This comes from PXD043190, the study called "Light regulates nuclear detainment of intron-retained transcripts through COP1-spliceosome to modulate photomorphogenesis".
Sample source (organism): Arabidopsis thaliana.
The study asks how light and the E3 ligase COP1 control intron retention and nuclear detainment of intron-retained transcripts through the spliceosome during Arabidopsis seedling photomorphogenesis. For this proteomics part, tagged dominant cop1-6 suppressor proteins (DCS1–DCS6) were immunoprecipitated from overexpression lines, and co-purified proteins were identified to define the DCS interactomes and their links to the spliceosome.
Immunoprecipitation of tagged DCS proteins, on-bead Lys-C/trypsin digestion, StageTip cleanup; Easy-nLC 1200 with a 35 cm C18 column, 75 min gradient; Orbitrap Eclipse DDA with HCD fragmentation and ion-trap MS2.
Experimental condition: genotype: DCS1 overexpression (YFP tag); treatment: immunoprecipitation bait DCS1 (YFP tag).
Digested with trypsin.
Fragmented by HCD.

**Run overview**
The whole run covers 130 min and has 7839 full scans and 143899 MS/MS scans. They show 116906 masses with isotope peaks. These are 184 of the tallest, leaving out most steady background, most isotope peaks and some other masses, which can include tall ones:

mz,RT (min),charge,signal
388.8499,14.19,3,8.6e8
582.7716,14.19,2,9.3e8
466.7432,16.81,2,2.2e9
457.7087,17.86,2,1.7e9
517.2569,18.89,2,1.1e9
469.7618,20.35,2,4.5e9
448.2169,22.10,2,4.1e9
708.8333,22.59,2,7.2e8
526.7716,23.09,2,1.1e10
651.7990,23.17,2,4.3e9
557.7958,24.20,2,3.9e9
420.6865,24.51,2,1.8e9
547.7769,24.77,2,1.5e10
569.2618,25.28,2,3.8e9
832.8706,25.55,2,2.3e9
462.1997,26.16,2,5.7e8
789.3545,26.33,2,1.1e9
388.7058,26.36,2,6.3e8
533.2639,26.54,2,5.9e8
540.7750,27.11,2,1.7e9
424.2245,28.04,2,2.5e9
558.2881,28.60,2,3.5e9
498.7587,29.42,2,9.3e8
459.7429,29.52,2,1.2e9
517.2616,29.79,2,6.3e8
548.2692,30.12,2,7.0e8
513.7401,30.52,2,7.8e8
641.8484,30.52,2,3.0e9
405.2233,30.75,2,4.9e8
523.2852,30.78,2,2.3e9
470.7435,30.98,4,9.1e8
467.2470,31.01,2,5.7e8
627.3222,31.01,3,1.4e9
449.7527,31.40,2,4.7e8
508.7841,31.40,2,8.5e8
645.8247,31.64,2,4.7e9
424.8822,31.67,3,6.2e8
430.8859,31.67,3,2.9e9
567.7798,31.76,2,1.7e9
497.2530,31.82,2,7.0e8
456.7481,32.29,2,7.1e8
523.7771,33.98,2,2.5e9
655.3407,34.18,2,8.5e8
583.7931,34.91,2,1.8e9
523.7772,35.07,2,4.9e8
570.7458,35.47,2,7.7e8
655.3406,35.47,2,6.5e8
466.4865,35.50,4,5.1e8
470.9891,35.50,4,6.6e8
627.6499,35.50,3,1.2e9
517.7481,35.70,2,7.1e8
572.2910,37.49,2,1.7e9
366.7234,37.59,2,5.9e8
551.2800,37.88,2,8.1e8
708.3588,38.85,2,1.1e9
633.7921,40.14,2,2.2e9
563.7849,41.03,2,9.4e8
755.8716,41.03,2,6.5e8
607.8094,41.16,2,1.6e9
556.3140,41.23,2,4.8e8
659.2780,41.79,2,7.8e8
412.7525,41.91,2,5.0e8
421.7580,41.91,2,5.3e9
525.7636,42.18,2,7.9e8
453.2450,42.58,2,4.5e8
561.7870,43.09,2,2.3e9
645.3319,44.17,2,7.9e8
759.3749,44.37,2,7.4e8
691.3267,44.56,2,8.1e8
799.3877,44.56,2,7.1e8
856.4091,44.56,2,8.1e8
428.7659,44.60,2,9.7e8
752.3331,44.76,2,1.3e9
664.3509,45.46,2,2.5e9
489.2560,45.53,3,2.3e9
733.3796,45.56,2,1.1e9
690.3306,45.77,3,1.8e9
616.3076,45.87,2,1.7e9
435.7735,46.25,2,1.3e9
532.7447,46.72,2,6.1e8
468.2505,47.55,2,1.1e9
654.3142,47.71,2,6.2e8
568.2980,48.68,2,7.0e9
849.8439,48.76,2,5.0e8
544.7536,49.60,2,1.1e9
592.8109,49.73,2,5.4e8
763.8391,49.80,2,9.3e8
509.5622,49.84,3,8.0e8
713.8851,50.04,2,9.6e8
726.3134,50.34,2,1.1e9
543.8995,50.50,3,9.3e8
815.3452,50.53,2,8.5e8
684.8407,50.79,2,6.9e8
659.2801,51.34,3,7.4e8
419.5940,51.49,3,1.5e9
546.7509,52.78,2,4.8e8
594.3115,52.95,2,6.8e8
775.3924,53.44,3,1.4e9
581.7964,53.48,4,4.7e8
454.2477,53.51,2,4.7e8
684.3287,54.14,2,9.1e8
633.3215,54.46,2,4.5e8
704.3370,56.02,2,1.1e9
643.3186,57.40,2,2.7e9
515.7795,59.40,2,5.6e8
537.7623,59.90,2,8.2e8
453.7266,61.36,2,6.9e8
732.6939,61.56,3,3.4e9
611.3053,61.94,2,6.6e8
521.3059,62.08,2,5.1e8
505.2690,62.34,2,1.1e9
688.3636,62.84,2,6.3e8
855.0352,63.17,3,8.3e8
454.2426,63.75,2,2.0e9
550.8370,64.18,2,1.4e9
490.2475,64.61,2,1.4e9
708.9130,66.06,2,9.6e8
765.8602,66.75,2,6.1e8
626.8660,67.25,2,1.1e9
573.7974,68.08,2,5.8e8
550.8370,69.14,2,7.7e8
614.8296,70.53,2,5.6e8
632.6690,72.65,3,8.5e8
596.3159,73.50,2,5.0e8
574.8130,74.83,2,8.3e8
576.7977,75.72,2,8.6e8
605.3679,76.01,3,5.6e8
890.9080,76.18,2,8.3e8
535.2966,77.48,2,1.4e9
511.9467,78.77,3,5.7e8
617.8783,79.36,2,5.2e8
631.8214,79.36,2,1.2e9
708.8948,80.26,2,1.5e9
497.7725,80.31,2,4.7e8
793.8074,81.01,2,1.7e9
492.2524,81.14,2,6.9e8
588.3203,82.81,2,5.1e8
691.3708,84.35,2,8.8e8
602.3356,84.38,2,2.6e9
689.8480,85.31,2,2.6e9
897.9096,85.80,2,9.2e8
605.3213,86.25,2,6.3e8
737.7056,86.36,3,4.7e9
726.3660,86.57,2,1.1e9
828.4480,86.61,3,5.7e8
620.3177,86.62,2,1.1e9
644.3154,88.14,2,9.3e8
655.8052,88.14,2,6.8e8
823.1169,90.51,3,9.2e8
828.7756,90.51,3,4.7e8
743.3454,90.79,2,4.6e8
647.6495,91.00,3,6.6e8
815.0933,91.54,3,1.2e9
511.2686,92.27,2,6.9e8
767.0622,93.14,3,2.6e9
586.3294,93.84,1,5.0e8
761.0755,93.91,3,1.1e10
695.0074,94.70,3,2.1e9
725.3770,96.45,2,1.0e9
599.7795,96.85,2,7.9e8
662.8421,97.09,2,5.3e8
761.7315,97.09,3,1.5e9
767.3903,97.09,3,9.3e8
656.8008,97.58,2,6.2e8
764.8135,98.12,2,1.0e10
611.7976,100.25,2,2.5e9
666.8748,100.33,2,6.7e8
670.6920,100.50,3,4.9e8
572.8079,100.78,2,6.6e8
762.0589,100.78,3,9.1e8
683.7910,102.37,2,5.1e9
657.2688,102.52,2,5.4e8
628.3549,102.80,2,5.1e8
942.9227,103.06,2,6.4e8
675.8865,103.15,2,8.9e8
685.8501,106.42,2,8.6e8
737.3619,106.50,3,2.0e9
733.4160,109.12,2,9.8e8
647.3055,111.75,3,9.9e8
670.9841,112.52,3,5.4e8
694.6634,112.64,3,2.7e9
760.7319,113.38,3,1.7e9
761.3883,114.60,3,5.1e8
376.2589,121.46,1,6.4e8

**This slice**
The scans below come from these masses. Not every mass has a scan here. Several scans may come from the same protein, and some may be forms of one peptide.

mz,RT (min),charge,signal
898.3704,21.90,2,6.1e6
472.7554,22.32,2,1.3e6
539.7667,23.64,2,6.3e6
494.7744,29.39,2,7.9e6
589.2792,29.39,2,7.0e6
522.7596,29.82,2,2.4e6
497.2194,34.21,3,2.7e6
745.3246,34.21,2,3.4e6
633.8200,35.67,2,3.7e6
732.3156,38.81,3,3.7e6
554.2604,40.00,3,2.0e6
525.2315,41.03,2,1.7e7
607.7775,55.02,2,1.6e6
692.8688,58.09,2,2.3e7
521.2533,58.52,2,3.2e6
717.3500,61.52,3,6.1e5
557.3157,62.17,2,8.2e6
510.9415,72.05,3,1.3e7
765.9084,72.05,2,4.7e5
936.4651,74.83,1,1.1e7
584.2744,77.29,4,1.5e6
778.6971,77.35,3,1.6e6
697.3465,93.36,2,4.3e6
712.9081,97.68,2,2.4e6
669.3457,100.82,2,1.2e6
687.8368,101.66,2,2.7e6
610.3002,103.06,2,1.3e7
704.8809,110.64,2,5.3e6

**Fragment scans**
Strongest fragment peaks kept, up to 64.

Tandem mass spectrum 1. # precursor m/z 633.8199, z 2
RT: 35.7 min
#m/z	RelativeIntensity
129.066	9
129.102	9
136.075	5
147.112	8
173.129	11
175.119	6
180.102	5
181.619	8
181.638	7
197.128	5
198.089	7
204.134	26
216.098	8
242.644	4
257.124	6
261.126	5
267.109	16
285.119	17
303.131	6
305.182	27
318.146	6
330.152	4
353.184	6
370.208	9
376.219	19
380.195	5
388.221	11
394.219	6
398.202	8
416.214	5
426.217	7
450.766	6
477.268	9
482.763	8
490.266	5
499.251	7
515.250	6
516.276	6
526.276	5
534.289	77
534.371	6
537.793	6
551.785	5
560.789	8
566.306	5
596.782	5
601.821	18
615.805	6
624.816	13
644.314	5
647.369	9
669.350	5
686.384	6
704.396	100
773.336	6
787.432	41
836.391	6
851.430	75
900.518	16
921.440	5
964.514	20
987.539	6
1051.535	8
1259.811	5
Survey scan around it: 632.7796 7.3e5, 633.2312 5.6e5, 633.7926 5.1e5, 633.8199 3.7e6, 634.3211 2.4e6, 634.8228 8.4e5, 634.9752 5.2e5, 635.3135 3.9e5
Candidate sequences: {"AGSSLM[Oxidation]GIGTATGK": "near certain, 99%"}
Source protein: Cell division protein FtsZ homolog 2-1, chloroplastic (FTSZ2-1, O82533) (or a close relative)
Interpreted peaks: y1 147.112, y2 204.134, y3 305.182, y4 376.219, y5 477.268, y6 534.289, y7 647.369, y8 704.396, y9 851.430, y9^2 426.217, y10 964.514, y10^2 482.763, y11^2 526.276, b2 129.066, b3 216.098, b4 303.131, b5 416.214, y1-H2O 129.102, y6-H2O 516.276, y8-H2O 686.384, y9-CH4SO 787.432, y9-CH4SO^2 394.219, y10-CH4SO 900.518, y12-H2O^2 560.789, b3-H2O 198.089, b4-H2O 285.119, b5-H2O 398.202, b6-CH4SO 499.251, a5 388.221, prec-CH4SO^2 601.821, prec-H2O^2 624.816, internal-LM[Oxidation] 261.126, internal-LM[Oxidation]G 318.146

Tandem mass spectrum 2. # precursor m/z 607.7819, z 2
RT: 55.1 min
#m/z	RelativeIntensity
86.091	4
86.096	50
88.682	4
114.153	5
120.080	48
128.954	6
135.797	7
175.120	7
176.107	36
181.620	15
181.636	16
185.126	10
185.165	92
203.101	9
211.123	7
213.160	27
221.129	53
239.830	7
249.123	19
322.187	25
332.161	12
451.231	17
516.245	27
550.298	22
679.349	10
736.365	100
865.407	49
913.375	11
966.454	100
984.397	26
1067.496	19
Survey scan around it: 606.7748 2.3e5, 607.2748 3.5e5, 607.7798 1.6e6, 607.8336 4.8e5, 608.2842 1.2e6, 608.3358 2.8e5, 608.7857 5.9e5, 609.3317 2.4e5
Candidate sequences: {"FTTEGEVEFR": "very likely, 90%"}
Source protein: Heat shock protein 90-5, chloroplastic (HSP90-5, Q9SIF2) (or a close relative)
Interpreted peaks: y1 175.120, y2 322.187, y3 451.231, y4 550.298, y5 679.349, y6 736.365, y7 865.407, y8 966.454, y9 1067.496, b2 249.123, b3-H2O 332.161, a2 221.129, internal-TT 203.101, imm. F 120.080

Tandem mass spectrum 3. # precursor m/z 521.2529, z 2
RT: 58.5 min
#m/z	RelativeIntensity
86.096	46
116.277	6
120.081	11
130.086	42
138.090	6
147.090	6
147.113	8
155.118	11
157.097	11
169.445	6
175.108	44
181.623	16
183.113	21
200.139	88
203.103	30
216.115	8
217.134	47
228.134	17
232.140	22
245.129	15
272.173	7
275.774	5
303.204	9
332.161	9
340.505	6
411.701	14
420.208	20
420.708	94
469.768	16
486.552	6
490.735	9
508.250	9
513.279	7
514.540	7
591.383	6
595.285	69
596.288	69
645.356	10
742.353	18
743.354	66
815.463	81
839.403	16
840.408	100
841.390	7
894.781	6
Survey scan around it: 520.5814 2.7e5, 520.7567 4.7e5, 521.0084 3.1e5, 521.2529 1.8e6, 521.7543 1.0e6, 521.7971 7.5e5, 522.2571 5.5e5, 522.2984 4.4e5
Candidate sequences: {"TTPFSFEGR": "near certain, 99%"}
Source protein: Cell division protein FtsZ homolog 2-1, chloroplastic (FTSZ2-1, O82533) (or a close relative)
Interpreted peaks: y2 232.140, y4 508.250, y5 595.285, y6 742.353, y7 839.403, y7^2 420.208, b2 203.103, a2 175.108, internal-PFS 332.161, imm. F 120.081

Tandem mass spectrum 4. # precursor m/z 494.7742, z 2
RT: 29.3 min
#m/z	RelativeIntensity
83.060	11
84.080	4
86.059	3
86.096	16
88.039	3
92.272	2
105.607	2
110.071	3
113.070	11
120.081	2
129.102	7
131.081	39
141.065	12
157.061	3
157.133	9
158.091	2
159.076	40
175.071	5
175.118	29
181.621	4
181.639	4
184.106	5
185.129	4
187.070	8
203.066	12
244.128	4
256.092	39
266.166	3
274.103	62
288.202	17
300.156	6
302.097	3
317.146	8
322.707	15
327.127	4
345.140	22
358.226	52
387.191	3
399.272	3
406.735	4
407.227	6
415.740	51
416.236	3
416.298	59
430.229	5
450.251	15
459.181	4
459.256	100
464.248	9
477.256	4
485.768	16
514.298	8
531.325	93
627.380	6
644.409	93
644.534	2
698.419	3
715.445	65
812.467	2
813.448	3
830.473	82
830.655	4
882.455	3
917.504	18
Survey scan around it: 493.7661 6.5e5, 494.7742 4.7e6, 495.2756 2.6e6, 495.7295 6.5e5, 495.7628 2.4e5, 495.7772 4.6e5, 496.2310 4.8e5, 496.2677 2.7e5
Candidate sequences: {"ASDALDKLR": "toss-up, 50%", "ASDALDKIR": "toss-up, 50%"}
Source protein: Heat shock protein 90-5, chloroplastic (HSP90-5, Q9SIF2) (or a close relative)
Interpreted peaks (top candidate): y1 175.118, y2 288.202, y3 416.298, y4 531.325, y4^2 266.166, y5 644.409, y5^2 322.707, y6 715.445, y6^2 358.226, y7 830.473, y7^2 415.740, y8 917.504, y8^2 459.256, b2 159.076, b3 274.103, b4 345.140, y1-NH3 158.091, y3-NH3 399.272, y4-NH3 514.298, y5-NH3 627.380, y6-NH3 698.419, y7-H2O 812.467, y7-NH3 813.448, y7-H2O^2 406.735, y7-NH3^2 407.227, y8-H2O^2 450.251, b2-H2O 141.065, b3-H2O 256.092, b4-H2O 327.127, a2 131.081, a4 317.146, prec-H2O^2 485.768, internal-AL-CO 157.133, internal-SD-CO 175.071, internal-AL 185.129, internal-DA 187.070, internal-SD 203.066, internal-DK 244.128, internal-DAL 300.156, imm. K-NH3 84.080, imm. L/I 86.096, imm. D 88.039

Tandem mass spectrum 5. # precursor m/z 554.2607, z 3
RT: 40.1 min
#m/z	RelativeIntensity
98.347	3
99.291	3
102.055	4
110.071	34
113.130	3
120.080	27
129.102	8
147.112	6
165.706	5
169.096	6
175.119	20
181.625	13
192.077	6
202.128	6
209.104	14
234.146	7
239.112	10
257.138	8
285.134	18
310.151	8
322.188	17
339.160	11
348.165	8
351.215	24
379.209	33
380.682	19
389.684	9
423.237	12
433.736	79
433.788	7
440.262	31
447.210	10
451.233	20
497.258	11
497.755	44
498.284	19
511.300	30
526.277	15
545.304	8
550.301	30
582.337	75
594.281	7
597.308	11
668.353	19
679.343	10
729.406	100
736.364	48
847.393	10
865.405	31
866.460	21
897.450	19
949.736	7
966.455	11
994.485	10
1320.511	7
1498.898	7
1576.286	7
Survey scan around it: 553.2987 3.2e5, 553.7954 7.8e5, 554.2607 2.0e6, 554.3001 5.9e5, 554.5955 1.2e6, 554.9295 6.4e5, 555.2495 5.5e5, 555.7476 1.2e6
Relative to scan 2, the neutral mass is about 446.21 Da heavier. The peaks in common include scan 2's y1, y2, y3, y4, y5, y6, y7 and y8.
Candidate sequences: {"AHTHFTTEGEVEFR": "near certain, 99%"}
Source protein: Heat shock protein 90-5, chloroplastic (HSP90-5, Q9SIF2)
Interpreted peaks: y1 175.119, y2 322.188, y3 451.233, y4 550.301, y5 679.343, y6 736.364, y7 865.405, y8 966.455, b2 209.104, b3 310.151, b4 447.210, b5 594.281, b6^2 348.165, y7-H2O 847.393, b6-H2O^2 339.160, b7-H2O^2 389.684, imm. E 102.055, imm. H 110.071, imm. F 120.080

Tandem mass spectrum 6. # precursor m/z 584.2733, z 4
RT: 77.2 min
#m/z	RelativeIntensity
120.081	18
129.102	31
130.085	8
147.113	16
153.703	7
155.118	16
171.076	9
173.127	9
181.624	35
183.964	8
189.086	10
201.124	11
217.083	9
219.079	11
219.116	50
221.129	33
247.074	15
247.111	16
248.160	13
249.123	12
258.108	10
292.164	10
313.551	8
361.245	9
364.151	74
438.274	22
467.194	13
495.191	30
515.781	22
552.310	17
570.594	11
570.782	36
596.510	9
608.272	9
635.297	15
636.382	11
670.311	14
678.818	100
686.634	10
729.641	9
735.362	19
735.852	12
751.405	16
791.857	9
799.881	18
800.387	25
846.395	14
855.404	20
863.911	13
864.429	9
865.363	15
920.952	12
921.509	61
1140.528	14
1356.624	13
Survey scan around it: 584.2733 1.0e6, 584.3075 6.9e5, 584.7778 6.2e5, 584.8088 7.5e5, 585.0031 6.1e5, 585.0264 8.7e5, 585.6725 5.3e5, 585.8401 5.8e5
Candidate sequences: {"TFDMIQEISESENKEDYKK": "near certain, 99%"}
Source protein: Heat shock protein 90-5, chloroplastic (HSP90-5, Q9SIF2)
Interpreted peaks: y1 147.113, y3 438.274, y9^2 570.782, y10^2 635.297, y11 1356.624, y11^2 678.818, y12^2 735.362, y13^2 799.881, y14^2 863.911, b2 249.123, b3 364.151, b4 495.191, b5 608.272, b7 865.363, y1-H2O 129.102, y1-NH3 130.085, y11-NH3^2 670.311, y14-NH3^2 855.404, a2 221.129, a4 467.194, internal-IS-CO 173.127, internal-SE-CO 189.086, internal-IS 201.124, internal-SE 217.083, internal-DM-CO 219.079, internal-DM 247.074, internal-QE 258.108, internal-YK 292.164, imm. F 120.081, y13^2 13C 800.387

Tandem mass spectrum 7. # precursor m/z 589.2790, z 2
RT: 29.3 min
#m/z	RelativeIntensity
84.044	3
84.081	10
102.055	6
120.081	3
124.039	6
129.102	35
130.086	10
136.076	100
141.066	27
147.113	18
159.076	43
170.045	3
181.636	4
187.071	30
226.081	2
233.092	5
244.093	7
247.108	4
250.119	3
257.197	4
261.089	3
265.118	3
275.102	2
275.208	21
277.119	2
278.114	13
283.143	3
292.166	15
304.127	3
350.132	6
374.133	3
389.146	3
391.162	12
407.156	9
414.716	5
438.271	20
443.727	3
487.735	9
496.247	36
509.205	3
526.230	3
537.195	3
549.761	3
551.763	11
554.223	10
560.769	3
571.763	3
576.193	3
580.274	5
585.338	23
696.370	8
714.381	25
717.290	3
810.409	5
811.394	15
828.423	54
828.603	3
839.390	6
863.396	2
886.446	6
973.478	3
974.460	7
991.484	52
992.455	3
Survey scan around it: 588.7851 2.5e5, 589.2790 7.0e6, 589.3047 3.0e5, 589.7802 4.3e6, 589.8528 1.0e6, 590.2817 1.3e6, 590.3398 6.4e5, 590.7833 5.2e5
Candidate sequences: {"GEYNEFYKK": "near certain, 99%"}
Source protein: Heat shock protein 90-5, chloroplastic (HSP90-5, Q9SIF2)
Interpreted peaks: y1 147.113, y2 275.208, y3 438.271, y4 585.338, y5 714.381, y6 828.423, y6^2 414.716, y7 991.484, y7^2 496.247, y8^2 560.769, b2 187.071, b3 350.132, y1-H2O 129.102, y1-NH3 130.086, y2-H2O 257.197, y5-H2O 696.370, y6-H2O 810.409, y6-NH3 811.394, y7-H2O 973.478, y7-NH3 974.460, y7-NH3^2 487.735, y8-H2O^2 551.763, b5-NH3 576.193, a2 159.076, prec-H2O^2 580.274, internal-NE-H2O 226.081, internal-NE 244.093, internal-YN-CO 250.119, internal-EF 277.119, internal-YN 278.114, internal-YK 292.166, internal-EYN-H2O 389.146, internal-NEF 391.162, internal-EYN 407.156, internal-YNEF 554.223, imm. E-H2O 84.044, imm. K-NH3 84.081, imm. E 102.055, imm. F 120.081, imm. Y 136.076

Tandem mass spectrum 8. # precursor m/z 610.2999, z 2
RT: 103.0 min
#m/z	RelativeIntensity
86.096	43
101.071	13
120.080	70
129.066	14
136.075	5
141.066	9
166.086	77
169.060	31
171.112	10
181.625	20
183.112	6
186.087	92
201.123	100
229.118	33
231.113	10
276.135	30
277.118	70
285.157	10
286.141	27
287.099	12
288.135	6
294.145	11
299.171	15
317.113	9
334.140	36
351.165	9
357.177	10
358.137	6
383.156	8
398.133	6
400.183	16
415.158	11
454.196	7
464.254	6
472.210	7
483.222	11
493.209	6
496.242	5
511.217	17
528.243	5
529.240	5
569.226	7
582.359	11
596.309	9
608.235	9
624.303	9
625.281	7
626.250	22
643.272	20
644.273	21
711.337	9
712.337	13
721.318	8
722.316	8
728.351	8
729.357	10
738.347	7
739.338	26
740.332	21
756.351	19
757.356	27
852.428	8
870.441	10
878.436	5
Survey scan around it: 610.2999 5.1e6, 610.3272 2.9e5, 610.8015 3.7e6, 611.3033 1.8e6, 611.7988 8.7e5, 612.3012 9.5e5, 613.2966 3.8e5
Candidate sequences: {"DLGADNGLIGQF": "near certain, 99%"}
Source protein: Heat shock protein 90-5, chloroplastic (HSP90-5, Q9SIF2)
Interpreted peaks: y1 166.086, y2 294.145, y3 351.165, y4 464.254, b2 229.118, b3 286.141, b4 357.177, b5 472.210, b7 643.272, b8 756.351, y2-H2O 276.135, y2-NH3 277.118, y3-NH3 334.140, b5-H2O 454.196, b6-NH3 569.226, b7-NH3 626.250, b8-H2O 738.347, b8-NH3 739.338, a2 201.123, internal-GA 129.066, internal-LG 171.112, internal-GQ 186.087, internal-NGL 285.157, internal-DNG 287.099, internal-IGQ 299.171, internal-GADN 358.137, internal-DNGL 400.183, imm. L/I 86.096, imm. Q 101.071, imm. F 120.080

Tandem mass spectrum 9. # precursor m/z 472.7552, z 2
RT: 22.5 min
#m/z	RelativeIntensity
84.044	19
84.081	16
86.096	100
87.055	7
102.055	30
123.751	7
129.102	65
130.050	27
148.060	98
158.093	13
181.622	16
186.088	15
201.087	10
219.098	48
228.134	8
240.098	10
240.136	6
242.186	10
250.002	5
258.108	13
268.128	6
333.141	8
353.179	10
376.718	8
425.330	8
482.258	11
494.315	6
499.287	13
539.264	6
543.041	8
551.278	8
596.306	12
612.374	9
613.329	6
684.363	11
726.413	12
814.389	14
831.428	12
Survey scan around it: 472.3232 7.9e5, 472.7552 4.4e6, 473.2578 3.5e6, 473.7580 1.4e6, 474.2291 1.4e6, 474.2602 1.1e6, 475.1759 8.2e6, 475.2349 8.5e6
Candidate sequences: {"IKEQLNAE": "near certain, 99%"}
Source protein: Protein BOLA4, chloroplastic/mitochondrial (BOLA4, Q9LF68)
Interpreted peaks: y1 148.060, y2 219.098, y3 333.141, y7 831.428, b2 242.186, b4 499.287, b5 612.374, b6 726.413, y1-H2O 130.050, y2-H2O 201.087, y7-NH3 814.389, b4-NH3 482.258, internal-NA-CO 158.093, internal-NA 186.088, internal-LN 228.134, internal-EQ-H2O 240.098, internal-EQ 258.108, imm. E-H2O 84.044, imm. K-NH3 84.081, imm. L/I 86.096, imm. N 87.055, imm. E 102.055

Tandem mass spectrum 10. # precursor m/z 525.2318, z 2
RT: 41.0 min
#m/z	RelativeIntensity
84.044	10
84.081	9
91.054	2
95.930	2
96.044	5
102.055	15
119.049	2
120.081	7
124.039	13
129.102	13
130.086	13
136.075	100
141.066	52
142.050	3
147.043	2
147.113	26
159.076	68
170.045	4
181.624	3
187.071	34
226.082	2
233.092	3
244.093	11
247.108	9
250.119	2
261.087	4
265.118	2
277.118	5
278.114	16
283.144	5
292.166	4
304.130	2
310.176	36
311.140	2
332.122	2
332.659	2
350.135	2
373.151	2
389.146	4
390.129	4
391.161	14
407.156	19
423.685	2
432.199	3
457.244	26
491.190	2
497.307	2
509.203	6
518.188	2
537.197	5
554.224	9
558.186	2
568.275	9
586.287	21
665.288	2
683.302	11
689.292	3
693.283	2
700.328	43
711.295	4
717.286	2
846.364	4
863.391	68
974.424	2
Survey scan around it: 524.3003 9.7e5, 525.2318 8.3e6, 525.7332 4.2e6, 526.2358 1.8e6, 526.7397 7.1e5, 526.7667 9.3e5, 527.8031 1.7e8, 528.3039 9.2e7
Against scan 7, this peptide measures about 128.09 Da lighter. Recurring here: scan 7's b2, b3 and y1. Moved by the same mass: that scan's y3 to 310.176 (y2 here), y4 to 457.244 (y3 here), y5 to 586.287 (y4 here), y6 to 700.328 (y5 here), y7 to 863.391 (y6 here).
Candidate sequences: {"GEYNEFYK": "near certain, 99%"}
Source protein: Heat shock protein 90-5, chloroplastic (HSP90-5, Q9SIF2)
Interpreted peaks: y1 147.113, y2 310.176, y3 457.244, y4 586.287, y5 700.328, y6 863.391, y6^2 432.199, b2 187.071, b3 350.135, y1-H2O 129.102, y1-NH3 130.086, y2-H2O 292.166, y4-H2O 568.275, y5-NH3 683.302, y6-NH3 846.364, y6-NH3^2 423.685, y7-H2O 974.424, b3-H2O 332.122, a2 159.076, internal-NE-H2O 226.082, internal-NE 244.093, internal-YN-CO 250.119, internal-EF 277.118, internal-YN 278.114, internal-FY-CO 283.144, internal-FY 311.140, internal-NEF-H2O 373.151, internal-EYN-H2O 389.146, internal-NEF 391.161, internal-EYN 407.156, internal-YNEF 554.224, imm. E-H2O 84.044, imm. K-NH3 84.081, imm. E 102.055, imm. F 120.081, imm. Y 136.075

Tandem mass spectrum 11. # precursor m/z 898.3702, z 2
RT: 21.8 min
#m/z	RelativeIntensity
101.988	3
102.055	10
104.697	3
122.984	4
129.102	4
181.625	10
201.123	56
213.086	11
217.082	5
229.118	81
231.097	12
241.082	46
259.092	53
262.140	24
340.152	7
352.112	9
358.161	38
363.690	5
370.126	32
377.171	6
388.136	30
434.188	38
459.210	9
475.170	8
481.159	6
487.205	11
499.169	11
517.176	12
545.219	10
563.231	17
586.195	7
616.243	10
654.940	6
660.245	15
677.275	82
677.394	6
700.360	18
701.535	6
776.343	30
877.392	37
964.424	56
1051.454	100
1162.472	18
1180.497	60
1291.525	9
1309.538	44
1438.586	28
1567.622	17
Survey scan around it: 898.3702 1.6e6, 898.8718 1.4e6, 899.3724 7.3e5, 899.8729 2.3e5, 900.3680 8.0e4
Candidate sequences: {"VEEEEESSTVNEGDDK": "near certain, 99%"}
Source protein: Heat shock protein 90-5, chloroplastic (HSP90-5, Q9SIF2)
Interpreted peaks: y2 262.140, y3 377.171, y4 434.188, y5 563.231, y6 677.275, y7 776.343, y8 877.392, y9 964.424, y10 1051.454, y11 1180.497, y12 1309.538, y13 1438.586, y14 1567.622, b2 229.118, b3 358.161, b4 487.205, b5 616.243, y1-H2O 129.102, y5-H2O 545.219, y6-NH3 660.245, y12-H2O 1291.525, b3-H2O 340.152, a2 201.123, a4 459.210, internal-ES 217.082, internal-EE-CO 231.097, internal-EE-H2O 241.082, internal-EE 259.092, internal-EEE-H2O 370.126, internal-EEE 388.136, internal-EEES 475.170, internal-EEEE 517.176, imm. E 102.055

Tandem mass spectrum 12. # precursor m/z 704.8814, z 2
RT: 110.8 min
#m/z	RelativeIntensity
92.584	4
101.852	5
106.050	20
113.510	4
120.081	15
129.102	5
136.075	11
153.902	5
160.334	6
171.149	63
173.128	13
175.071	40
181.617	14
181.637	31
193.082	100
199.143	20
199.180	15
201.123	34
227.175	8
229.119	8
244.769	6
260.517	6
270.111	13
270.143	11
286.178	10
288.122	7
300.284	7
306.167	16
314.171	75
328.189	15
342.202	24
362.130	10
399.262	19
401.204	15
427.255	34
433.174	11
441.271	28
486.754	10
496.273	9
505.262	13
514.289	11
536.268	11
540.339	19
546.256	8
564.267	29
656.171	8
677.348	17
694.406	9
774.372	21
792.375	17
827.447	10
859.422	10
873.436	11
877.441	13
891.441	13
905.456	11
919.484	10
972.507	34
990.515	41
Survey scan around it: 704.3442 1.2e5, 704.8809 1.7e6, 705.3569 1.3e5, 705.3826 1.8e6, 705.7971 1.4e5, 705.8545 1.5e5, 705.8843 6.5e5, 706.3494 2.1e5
Candidate sequences: {"VVDLLYDTAIISS": "near certain, 99%"}
Source protein: Heat shock protein 90-5, chloroplastic (HSP90-5, Q9SIF2)
Interpreted peaks: y1 106.050, y2 193.082, y3 306.167, b2 199.143, b3 314.171, b4 427.255, b5 540.339, b8 919.484, b9 990.515, y2-H2O 175.071, b9-H2O 972.507, a2 171.149, a3 286.178, a4 399.262, internal-IS-CO 173.128, internal-LL-CO 199.180, internal-IS 201.123, internal-LL 227.175, internal-DL 229.119, internal-VDL 328.189, internal-DLL 342.202, internal-DTAI 401.204, internal-VDLL 441.271, internal-DLLY 505.262, imm. Y 136.075

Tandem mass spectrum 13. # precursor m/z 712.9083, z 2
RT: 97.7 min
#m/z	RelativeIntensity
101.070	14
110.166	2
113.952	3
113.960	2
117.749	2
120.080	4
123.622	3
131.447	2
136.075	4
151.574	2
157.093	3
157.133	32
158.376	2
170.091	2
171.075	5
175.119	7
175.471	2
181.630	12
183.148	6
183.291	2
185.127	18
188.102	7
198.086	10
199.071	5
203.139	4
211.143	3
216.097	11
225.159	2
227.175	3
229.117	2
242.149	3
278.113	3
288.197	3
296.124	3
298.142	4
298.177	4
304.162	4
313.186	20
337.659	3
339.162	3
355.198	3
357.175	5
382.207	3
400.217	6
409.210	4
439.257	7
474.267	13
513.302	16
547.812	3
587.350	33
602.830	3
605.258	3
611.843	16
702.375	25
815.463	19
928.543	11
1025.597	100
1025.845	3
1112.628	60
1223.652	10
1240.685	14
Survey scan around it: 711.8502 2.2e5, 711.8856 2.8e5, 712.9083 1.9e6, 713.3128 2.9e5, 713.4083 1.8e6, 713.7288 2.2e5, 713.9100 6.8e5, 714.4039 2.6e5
Candidate sequences: {"AIQSPLLDIGIER": "near certain, 99%"}
Source protein: Cell division protein FtsZ homolog 2-1, chloroplastic (FTSZ2-1, O82533) (or a close relative)
Interpreted peaks: y1 175.119, y2 304.162, y4 474.267, y5 587.350, y6 702.375, y7 815.463, y8 928.543, y9 1025.597, y9^2 513.302, y10 1112.628, y11 1240.685, b2 185.127, b3 313.186, b4 400.217, y10-H2O^2 547.812, y11-NH3 1223.652, y11-H2O^2 611.843, b4-H2O 382.207, a2 157.133, internal-PL-CO 183.148, internal-QS-CO 188.102, internal-QS-H2O 198.086, internal-PL 211.143, internal-QS 216.097, internal-LL 227.175, internal-LD 229.117, internal-IQ 242.149, internal-SPL 298.177, internal-PLLD 439.257, imm. Q 101.070

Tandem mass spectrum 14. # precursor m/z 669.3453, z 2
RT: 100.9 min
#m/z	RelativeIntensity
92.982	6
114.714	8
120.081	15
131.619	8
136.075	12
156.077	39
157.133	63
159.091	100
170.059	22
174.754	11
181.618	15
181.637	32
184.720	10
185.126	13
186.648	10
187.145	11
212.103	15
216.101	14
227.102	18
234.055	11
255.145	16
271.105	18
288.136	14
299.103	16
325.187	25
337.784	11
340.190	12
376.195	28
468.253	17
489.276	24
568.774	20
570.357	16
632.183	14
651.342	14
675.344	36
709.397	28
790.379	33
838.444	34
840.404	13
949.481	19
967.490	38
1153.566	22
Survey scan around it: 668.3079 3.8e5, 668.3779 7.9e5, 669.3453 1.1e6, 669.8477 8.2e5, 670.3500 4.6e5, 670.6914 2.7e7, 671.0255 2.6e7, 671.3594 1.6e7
Candidate sequences: {"AIWEELQNVVH": "near certain, 99%"}
Source protein: Protein BOLA4, chloroplastic/mitochondrial (BOLA4, Q9LF68)
Interpreted peaks: y1 156.077, y2 255.145, y4 468.253, y6 709.397, y7 838.444, y8 967.490, y9 1153.566, b2 185.126, y8-H2O 949.481, y9-NH3^2 568.774, a2 157.133, imm. W 159.091

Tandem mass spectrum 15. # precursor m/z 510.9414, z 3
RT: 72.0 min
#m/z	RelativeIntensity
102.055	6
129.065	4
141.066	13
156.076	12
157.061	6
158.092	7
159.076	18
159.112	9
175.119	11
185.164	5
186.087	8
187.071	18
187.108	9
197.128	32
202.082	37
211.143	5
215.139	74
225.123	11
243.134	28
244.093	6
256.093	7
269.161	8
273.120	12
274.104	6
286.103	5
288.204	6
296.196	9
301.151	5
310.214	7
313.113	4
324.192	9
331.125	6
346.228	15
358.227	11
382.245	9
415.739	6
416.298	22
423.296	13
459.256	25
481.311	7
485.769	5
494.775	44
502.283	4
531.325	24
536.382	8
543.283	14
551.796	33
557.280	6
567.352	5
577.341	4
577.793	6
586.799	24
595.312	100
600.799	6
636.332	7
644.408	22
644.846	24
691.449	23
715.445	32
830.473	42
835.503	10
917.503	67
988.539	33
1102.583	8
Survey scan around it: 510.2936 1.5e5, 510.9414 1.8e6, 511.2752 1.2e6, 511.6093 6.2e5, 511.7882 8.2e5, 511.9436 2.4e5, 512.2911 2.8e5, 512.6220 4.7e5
Candidate sequences: {"ELVSNASDALDKLR": "near certain, 99%"}
Source protein: Heat shock protein 90-5, chloroplastic (HSP90-5, Q9SIF2)
Interpreted peaks: y1 175.119, y2 288.204, y3 416.298, y4 531.325, y5 644.408, y6 715.445, y6^2 358.227, y7 830.473, y7^2 415.739, y8 917.503, y8^2 459.256, y9 988.539, y9^2 494.775, y10 1102.583, y10^2 551.796, y11^2 595.312, y12^2 644.846, b2 243.134, y1-NH3 158.092, y9-H2O^2 485.769, y11-NH3^2 586.799, y12-NH3^2 636.332, b2-H2O 225.123, b3-H2O 324.192, a1 102.055, a2 215.139, internal-AS-H2O 141.066, internal-AS 159.076, internal-VS-CO 159.112, internal-NA 186.087, internal-DA 187.071, internal-VS 187.108, internal-SN 202.082, internal-ASD-H2O 256.093, internal-SNA 273.120, internal-ASD 274.104, internal-VSN 301.151

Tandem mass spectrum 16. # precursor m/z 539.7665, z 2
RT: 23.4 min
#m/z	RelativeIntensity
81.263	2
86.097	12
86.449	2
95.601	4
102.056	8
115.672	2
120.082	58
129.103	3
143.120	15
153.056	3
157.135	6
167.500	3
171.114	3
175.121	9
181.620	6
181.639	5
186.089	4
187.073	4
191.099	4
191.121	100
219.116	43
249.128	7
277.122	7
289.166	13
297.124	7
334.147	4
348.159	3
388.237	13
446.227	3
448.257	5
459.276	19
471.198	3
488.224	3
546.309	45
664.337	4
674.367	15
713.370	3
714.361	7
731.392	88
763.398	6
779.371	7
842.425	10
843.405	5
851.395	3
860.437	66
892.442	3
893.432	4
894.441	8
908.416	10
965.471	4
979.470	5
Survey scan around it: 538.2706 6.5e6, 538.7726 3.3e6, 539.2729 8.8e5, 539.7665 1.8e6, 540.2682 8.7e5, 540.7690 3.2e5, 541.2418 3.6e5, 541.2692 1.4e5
Candidate sequences: {"AFEGQSAVNR": "near certain, 99%"}
Source protein: Protein BOLA4, chloroplastic/mitochondrial (BOLA4, Q9LF68)
Interpreted peaks: y1 175.121, y2 289.166, y3 388.237, y4 459.276, y5 546.309, y6 674.367, y7 731.392, y8 860.437, b2 219.116, b3 348.159, y7-NH3 714.361, y8-H2O 842.425, y8-NH3 843.405, a2 191.121, internal-AV-CO 143.120, internal-AV 171.114, internal-GQ 186.089, internal-EG 187.073, internal-FE-CO 249.128, internal-FE 277.122, internal-FEG 334.147, imm. E 102.056, imm. F 120.082

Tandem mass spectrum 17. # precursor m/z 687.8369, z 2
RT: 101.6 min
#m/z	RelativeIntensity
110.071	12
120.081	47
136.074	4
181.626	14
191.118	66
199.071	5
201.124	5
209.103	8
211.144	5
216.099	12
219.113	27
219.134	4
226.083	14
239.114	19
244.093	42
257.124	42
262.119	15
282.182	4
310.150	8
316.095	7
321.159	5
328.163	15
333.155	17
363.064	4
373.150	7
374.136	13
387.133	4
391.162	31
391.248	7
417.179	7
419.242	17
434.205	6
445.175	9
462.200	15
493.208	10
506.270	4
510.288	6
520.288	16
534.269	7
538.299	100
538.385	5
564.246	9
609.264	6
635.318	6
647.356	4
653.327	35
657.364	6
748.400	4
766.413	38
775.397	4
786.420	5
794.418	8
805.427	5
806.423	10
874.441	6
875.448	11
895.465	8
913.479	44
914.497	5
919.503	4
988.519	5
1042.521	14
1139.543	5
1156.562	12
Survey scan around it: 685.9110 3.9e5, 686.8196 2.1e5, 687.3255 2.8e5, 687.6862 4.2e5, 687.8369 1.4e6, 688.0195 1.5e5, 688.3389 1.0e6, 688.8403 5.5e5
Candidate sequences: {"AFNEFLDPLAHT": "near certain, 99%"}
Source protein: Heat shock protein 90-5, chloroplastic (HSP90-5, Q9SIF2)
Interpreted peaks: y2 257.124, y3 328.163, y5 538.299, y6 653.327, y7 766.413, y8 913.479, y9 1042.521, y10 1156.562, b2 219.113, b3 333.155, b4 462.200, b5 609.264, y2-H2O 239.114, y3-H2O 310.150, y5-H2O 520.288, y6-H2O 635.318, y7-H2O 748.400, y8-H2O 895.465, y10-NH3 1139.543, b4-NH3 445.175, a2 191.118, a4 434.205, internal-AH 209.103, internal-PL 211.144, internal-NE-CO 216.099, internal-NE-H2O 226.083, internal-NE 244.093, internal-FN 262.119, internal-PLA 282.182, internal-FNE-H2O 373.150, internal-FNE 391.162, internal-PLAH 419.242, imm. H 110.071, imm. F 120.081

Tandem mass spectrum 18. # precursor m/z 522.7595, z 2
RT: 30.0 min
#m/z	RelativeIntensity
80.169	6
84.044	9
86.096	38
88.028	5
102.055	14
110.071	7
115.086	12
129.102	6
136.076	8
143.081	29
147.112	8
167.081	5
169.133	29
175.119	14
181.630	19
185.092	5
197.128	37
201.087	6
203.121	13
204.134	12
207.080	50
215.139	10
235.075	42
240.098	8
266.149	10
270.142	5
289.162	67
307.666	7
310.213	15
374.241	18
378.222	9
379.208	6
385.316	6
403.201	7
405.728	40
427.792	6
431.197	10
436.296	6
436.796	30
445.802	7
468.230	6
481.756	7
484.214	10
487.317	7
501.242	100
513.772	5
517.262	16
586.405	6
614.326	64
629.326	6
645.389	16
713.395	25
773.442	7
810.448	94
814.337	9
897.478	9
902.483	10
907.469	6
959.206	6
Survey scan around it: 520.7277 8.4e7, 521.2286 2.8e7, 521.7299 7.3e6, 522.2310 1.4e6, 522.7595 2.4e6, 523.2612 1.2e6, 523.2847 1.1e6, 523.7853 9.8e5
Candidate sequences: {"M[Oxidation]SPVLPDNR": "near certain, 99%"}
Source protein: Cell division protein FtsZ homolog 2-1, chloroplastic (FTSZ2-1, O82533)
Interpreted peaks: y1 175.119, y2 289.162, y4 501.242, y5 614.326, y5^2 307.666, y6 713.395, y7 810.448, y7^2 405.728, y8 897.478, b2 235.075, b4 431.197, y4-NH3 484.214, a2 207.080, a4 403.201, internal-SP-H2O 167.081, internal-PV-CO 169.133, internal-SP 185.092, internal-PV 197.128, internal-PVL 310.213, imm. L/I 86.096

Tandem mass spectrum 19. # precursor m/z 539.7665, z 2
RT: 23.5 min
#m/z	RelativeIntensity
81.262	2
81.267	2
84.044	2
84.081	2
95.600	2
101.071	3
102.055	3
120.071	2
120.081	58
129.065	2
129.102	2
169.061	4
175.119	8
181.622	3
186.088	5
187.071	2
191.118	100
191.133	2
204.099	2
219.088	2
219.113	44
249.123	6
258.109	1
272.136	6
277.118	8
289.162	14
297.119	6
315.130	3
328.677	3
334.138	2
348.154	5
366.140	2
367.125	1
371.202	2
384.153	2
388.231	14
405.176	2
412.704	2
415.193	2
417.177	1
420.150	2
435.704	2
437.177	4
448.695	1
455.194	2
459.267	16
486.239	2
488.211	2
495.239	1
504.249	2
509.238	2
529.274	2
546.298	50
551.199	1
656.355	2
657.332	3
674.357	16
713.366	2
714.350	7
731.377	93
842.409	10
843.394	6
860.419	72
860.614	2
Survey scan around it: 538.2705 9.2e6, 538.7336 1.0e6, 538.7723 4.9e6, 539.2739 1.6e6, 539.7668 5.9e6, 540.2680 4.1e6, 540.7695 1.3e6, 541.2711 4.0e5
The same precursor as scan 16 and at about the same time. Recurring here: scan 16's y1, y2, y3, y4, y5, y6, y7 and y8.
Candidate sequences: {"AFEGQSAVNR": "near certain, 99%"}
Source protein: Protein BOLA4, chloroplastic/mitochondrial (BOLA4, Q9LF68)
Interpreted peaks: y1 175.119, y2 289.162, y3 388.231, y4 459.267, y5 546.298, y6 674.357, y7 731.377, y8 860.419, y9^2 504.249, b2 219.113, b3 348.154, b4 405.176, y2-NH3 272.136, y3-NH3 371.202, y5-NH3 529.274, y6-NH3 657.332, y6-H2O^2 328.677, y7-H2O 713.366, y7-NH3 714.350, y8-H2O 842.409, y8-NH3 843.394, y9-H2O^2 495.239, a2 191.118, internal-EG-H2O 169.061, internal-GQ 186.088, internal-EG 187.071, internal-FE-CO 249.123, internal-FE 277.118, internal-EGQ-H2O 297.119, internal-EGQ 315.130, internal-FEG 334.138, imm. E-H2O 84.044, imm. Q 101.071, imm. E 102.055, imm. F 120.081

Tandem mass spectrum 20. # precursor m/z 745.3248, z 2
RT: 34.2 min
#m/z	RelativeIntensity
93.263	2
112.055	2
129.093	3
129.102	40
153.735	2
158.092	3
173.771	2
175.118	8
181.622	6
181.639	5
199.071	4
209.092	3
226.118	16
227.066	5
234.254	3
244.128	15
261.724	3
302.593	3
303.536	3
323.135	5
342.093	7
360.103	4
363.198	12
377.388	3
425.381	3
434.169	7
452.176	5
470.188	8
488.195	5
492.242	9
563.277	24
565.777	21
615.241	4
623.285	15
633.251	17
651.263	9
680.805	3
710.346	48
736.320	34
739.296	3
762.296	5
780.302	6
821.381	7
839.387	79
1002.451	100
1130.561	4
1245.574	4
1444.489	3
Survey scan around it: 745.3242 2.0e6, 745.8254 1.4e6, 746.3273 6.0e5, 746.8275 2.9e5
Candidate sequences: {"EDDKYEFAESTR": "near certain, 99%"}
Source protein: Heat shock protein 90-5, chloroplastic (HSP90-5, Q9SIF2)
Interpreted peaks: y1 175.118, y3 363.198, y4 492.242, y5 563.277, y6 710.346, y7 839.387, y8 1002.451, y9^2 565.777, y10 1245.574, y10^2 623.285, y11^2 680.805, b3 360.103, b4 488.195, b5 651.263, b6 780.302, y1-NH3 158.092, y7-H2O 821.381, b2-H2O 227.066, b3-H2O 342.093, b4-H2O 470.188, b5-H2O 633.251, b6-H2O 762.296, prec-H2O^2 736.320, internal-DK 244.128

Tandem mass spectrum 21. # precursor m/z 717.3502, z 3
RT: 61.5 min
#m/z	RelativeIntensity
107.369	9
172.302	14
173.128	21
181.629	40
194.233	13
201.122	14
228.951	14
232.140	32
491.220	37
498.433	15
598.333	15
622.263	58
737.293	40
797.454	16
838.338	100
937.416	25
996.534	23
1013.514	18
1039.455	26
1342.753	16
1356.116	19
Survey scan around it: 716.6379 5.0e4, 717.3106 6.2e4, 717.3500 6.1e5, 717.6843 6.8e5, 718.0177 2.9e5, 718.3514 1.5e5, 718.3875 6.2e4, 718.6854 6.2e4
Candidate sequences: {"IKEQLNAESVTVTDMSGDGR": "very likely, 90%"}
Source protein: Protein BOLA4, chloroplastic/mitochondrial (BOLA4, Q9LF68)
Interpreted peaks: y2 232.140, y5 491.220, y6 622.263, y7 737.293, y8 838.338, y9 937.416, b7 797.454, b9 1013.514, internal-VT-CO 173.128, internal-VT 201.122

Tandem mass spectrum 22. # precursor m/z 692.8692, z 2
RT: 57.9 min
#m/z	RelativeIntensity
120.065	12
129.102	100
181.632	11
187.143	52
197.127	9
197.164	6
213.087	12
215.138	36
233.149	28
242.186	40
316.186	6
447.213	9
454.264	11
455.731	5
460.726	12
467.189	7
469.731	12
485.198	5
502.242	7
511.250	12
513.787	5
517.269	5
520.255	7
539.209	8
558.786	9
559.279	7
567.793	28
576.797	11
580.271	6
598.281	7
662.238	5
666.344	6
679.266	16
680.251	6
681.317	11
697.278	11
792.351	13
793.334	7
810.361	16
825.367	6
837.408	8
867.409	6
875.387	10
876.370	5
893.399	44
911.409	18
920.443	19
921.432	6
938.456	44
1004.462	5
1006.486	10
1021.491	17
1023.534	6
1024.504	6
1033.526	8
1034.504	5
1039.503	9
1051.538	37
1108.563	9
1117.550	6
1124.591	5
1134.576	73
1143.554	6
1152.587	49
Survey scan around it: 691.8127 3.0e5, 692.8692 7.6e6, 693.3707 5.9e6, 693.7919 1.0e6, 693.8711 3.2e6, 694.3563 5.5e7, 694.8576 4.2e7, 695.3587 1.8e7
Candidate sequences: {"IKPDPDNGTITIT": "near certain, 99%"}
Source protein: Heat shock protein 90-5, chloroplastic (HSP90-5, Q9SIF2)
Interpreted peaks: y1 120.065, y2 233.149, y11 1143.554, b2 242.186, b4 454.264, b6 666.344, b8 837.408, b9 938.456, b9^2 469.731, b10 1051.538, b11 1152.587, b11^2 576.797, y2-H2O 215.138, y3-H2O 316.186, b9-H2O 920.443, b9-NH3 921.432, b9-H2O^2 460.726, b10-H2O 1033.526, b10-NH3 1034.504, b10-H2O^2 517.269, b11-H2O 1134.576, b11-H2O^2 567.793, a11 1124.591, internal-PD 213.087, internal-PDNGT 485.198, internal-PDPDN 539.209, internal-PDNGTI 598.281

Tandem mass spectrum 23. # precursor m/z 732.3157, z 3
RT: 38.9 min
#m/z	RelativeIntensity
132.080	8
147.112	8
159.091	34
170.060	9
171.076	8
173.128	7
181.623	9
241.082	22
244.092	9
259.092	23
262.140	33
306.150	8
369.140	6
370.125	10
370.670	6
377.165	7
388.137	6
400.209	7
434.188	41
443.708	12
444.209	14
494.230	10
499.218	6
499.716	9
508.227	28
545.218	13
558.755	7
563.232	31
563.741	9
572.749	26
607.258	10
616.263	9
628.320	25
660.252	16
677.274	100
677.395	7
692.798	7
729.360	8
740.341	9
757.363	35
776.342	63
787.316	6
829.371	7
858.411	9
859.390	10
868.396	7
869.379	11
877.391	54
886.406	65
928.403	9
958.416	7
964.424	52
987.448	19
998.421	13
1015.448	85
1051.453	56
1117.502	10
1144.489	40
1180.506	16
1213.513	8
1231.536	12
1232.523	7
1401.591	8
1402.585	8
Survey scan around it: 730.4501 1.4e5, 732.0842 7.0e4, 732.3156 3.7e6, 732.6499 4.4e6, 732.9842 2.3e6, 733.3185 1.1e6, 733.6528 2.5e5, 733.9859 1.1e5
Against scan 11, this peptide measures about 399.20 Da heavier. The peaks in common include that scan's y4, y5, y6, y7, y8, y9, y10 and y11. Moved by the same mass: scan 11's b2 to 628.320 (b5 here), b3 to 757.363 (b6 here), b4 to 886.406 (b7 here), b5 to 1015.448 (b8 here).
Candidate sequences: {"WGRVEEEEESSTVNEGDDK": "near certain, 99%"}
Source protein: Heat shock protein 90-5, chloroplastic (HSP90-5, Q9SIF2)
Interpreted peaks: y1 147.112, y2 262.140, y3 377.165, y4 434.188, y5 563.232, y6 677.274, y7 776.342, y8 877.391, y9 964.424, y10 1051.453, y11 1180.506, b3 400.209, b5 628.320, b6 757.363, b7 886.406, b7^2 443.708, b8 1015.448, b8^2 508.227, b9 1144.489, b9^2 572.749, b10^2 616.263, y5-H2O 545.218, y6-NH3 660.252, b5-NH3^2 306.150, b6-NH3 740.341, b6-NH3^2 370.670, b7-H2O 868.396, b7-NH3 869.379, b8-NH3 998.421, b8-H2O^2 499.218, b8-NH3^2 499.716, b9-H2O^2 563.741, b10-H2O 1213.513, b10-H2O^2 607.258, b12-H2O 1401.591, b12-NH3 1402.585, a7 858.411, a8 987.448, internal-EE-H2O 241.082, internal-NE 244.092, internal-EE 259.092, internal-EEE-H2O 370.125, internal-EEE 388.137, internal-TVNE 444.209, imm. W 159.091

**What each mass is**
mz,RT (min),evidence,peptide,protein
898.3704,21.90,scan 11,VEEEEESSTVNEGDDK,HSP90-5
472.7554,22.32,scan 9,IKEQLNAE,BOLA4
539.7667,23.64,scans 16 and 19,AFEGQSAVNR,BOLA4
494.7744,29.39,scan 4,ASDALDKLR (I or L uncertain),HSP90-5 (or a close relative)
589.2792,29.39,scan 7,GEYNEFYKK,HSP90-5
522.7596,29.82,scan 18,M[Oxidation]SPVLPDNR,FTSZ2-1
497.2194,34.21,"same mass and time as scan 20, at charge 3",EDDKYEFAESTR,HSP90-5
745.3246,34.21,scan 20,EDDKYEFAESTR,HSP90-5
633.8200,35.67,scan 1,AGSSLM[Oxidation]GIGTATGK,FTSZ2-1 (or a close relative)
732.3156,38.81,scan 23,WGRVEEEEESSTVNEGDDK,HSP90-5
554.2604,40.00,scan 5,AHTHFTTEGEVEFR,HSP90-5
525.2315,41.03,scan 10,GEYNEFYK,HSP90-5
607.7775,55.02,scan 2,FTTEGEVEFR,HSP90-5 (or a close relative)
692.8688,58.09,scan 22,IKPDPDNGTITIT,HSP90-5
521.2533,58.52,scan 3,TTPFSFEGR,FTSZ2-1 (or a close relative)
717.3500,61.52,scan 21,IKEQLNAESVTVTDMSGDGR,BOLA4
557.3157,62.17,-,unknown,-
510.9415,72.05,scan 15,ELVSNASDALDKLR,HSP90-5
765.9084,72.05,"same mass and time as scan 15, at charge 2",ELVSNASDALDKLR,HSP90-5
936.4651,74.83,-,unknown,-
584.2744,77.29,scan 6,TFDMIQEISESENKEDYKK,HSP90-5
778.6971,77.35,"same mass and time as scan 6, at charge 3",TFDMIQEISESENKEDYKK,HSP90-5
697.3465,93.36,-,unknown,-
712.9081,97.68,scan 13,AIQSPLLDIGIER,FTSZ2-1 (or a close relative)
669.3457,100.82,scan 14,AIWEELQNVVH,BOLA4
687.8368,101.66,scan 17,AFNEFLDPLAHT,HSP90-5
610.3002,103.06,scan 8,DLGADNGLIGQF,HSP90-5
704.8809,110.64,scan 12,VVDLLYDTAIISS,HSP90-5

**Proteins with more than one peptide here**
- Scans 1, 3, 13 and 18: 4 peptides of Cell division protein FtsZ homolog 2-1, chloroplastic (FTSZ2-1, O82533). These scans cover residues 159-167, 242-250, 330-343 and 353-365 of its 478 residues. 3 of the peptides could also come from a close relative.
- Scans 2, 4, 5, 6, 7, 8, 10, 11, 12, 15, 17, 20, 22 and 23: 14 peptides of Heat shock protein 90-5, chloroplastic (HSP90-5, Q9SIF2). These scans cover residues 106-119, 139-151, 186-197, 259-270, 346-377, 461-479, 703-715 and 741-759 of its 780 residues. 2 of the peptides could also come from a close relative.
- Scans 9, 14, 16, 19 and 21: 4 peptides of Protein BOLA4, chloroplastic/mitochondrial (BOLA4, Q9LF68). These scans cover residues 109-128, 138-147 and 154-164 of its 177 residues.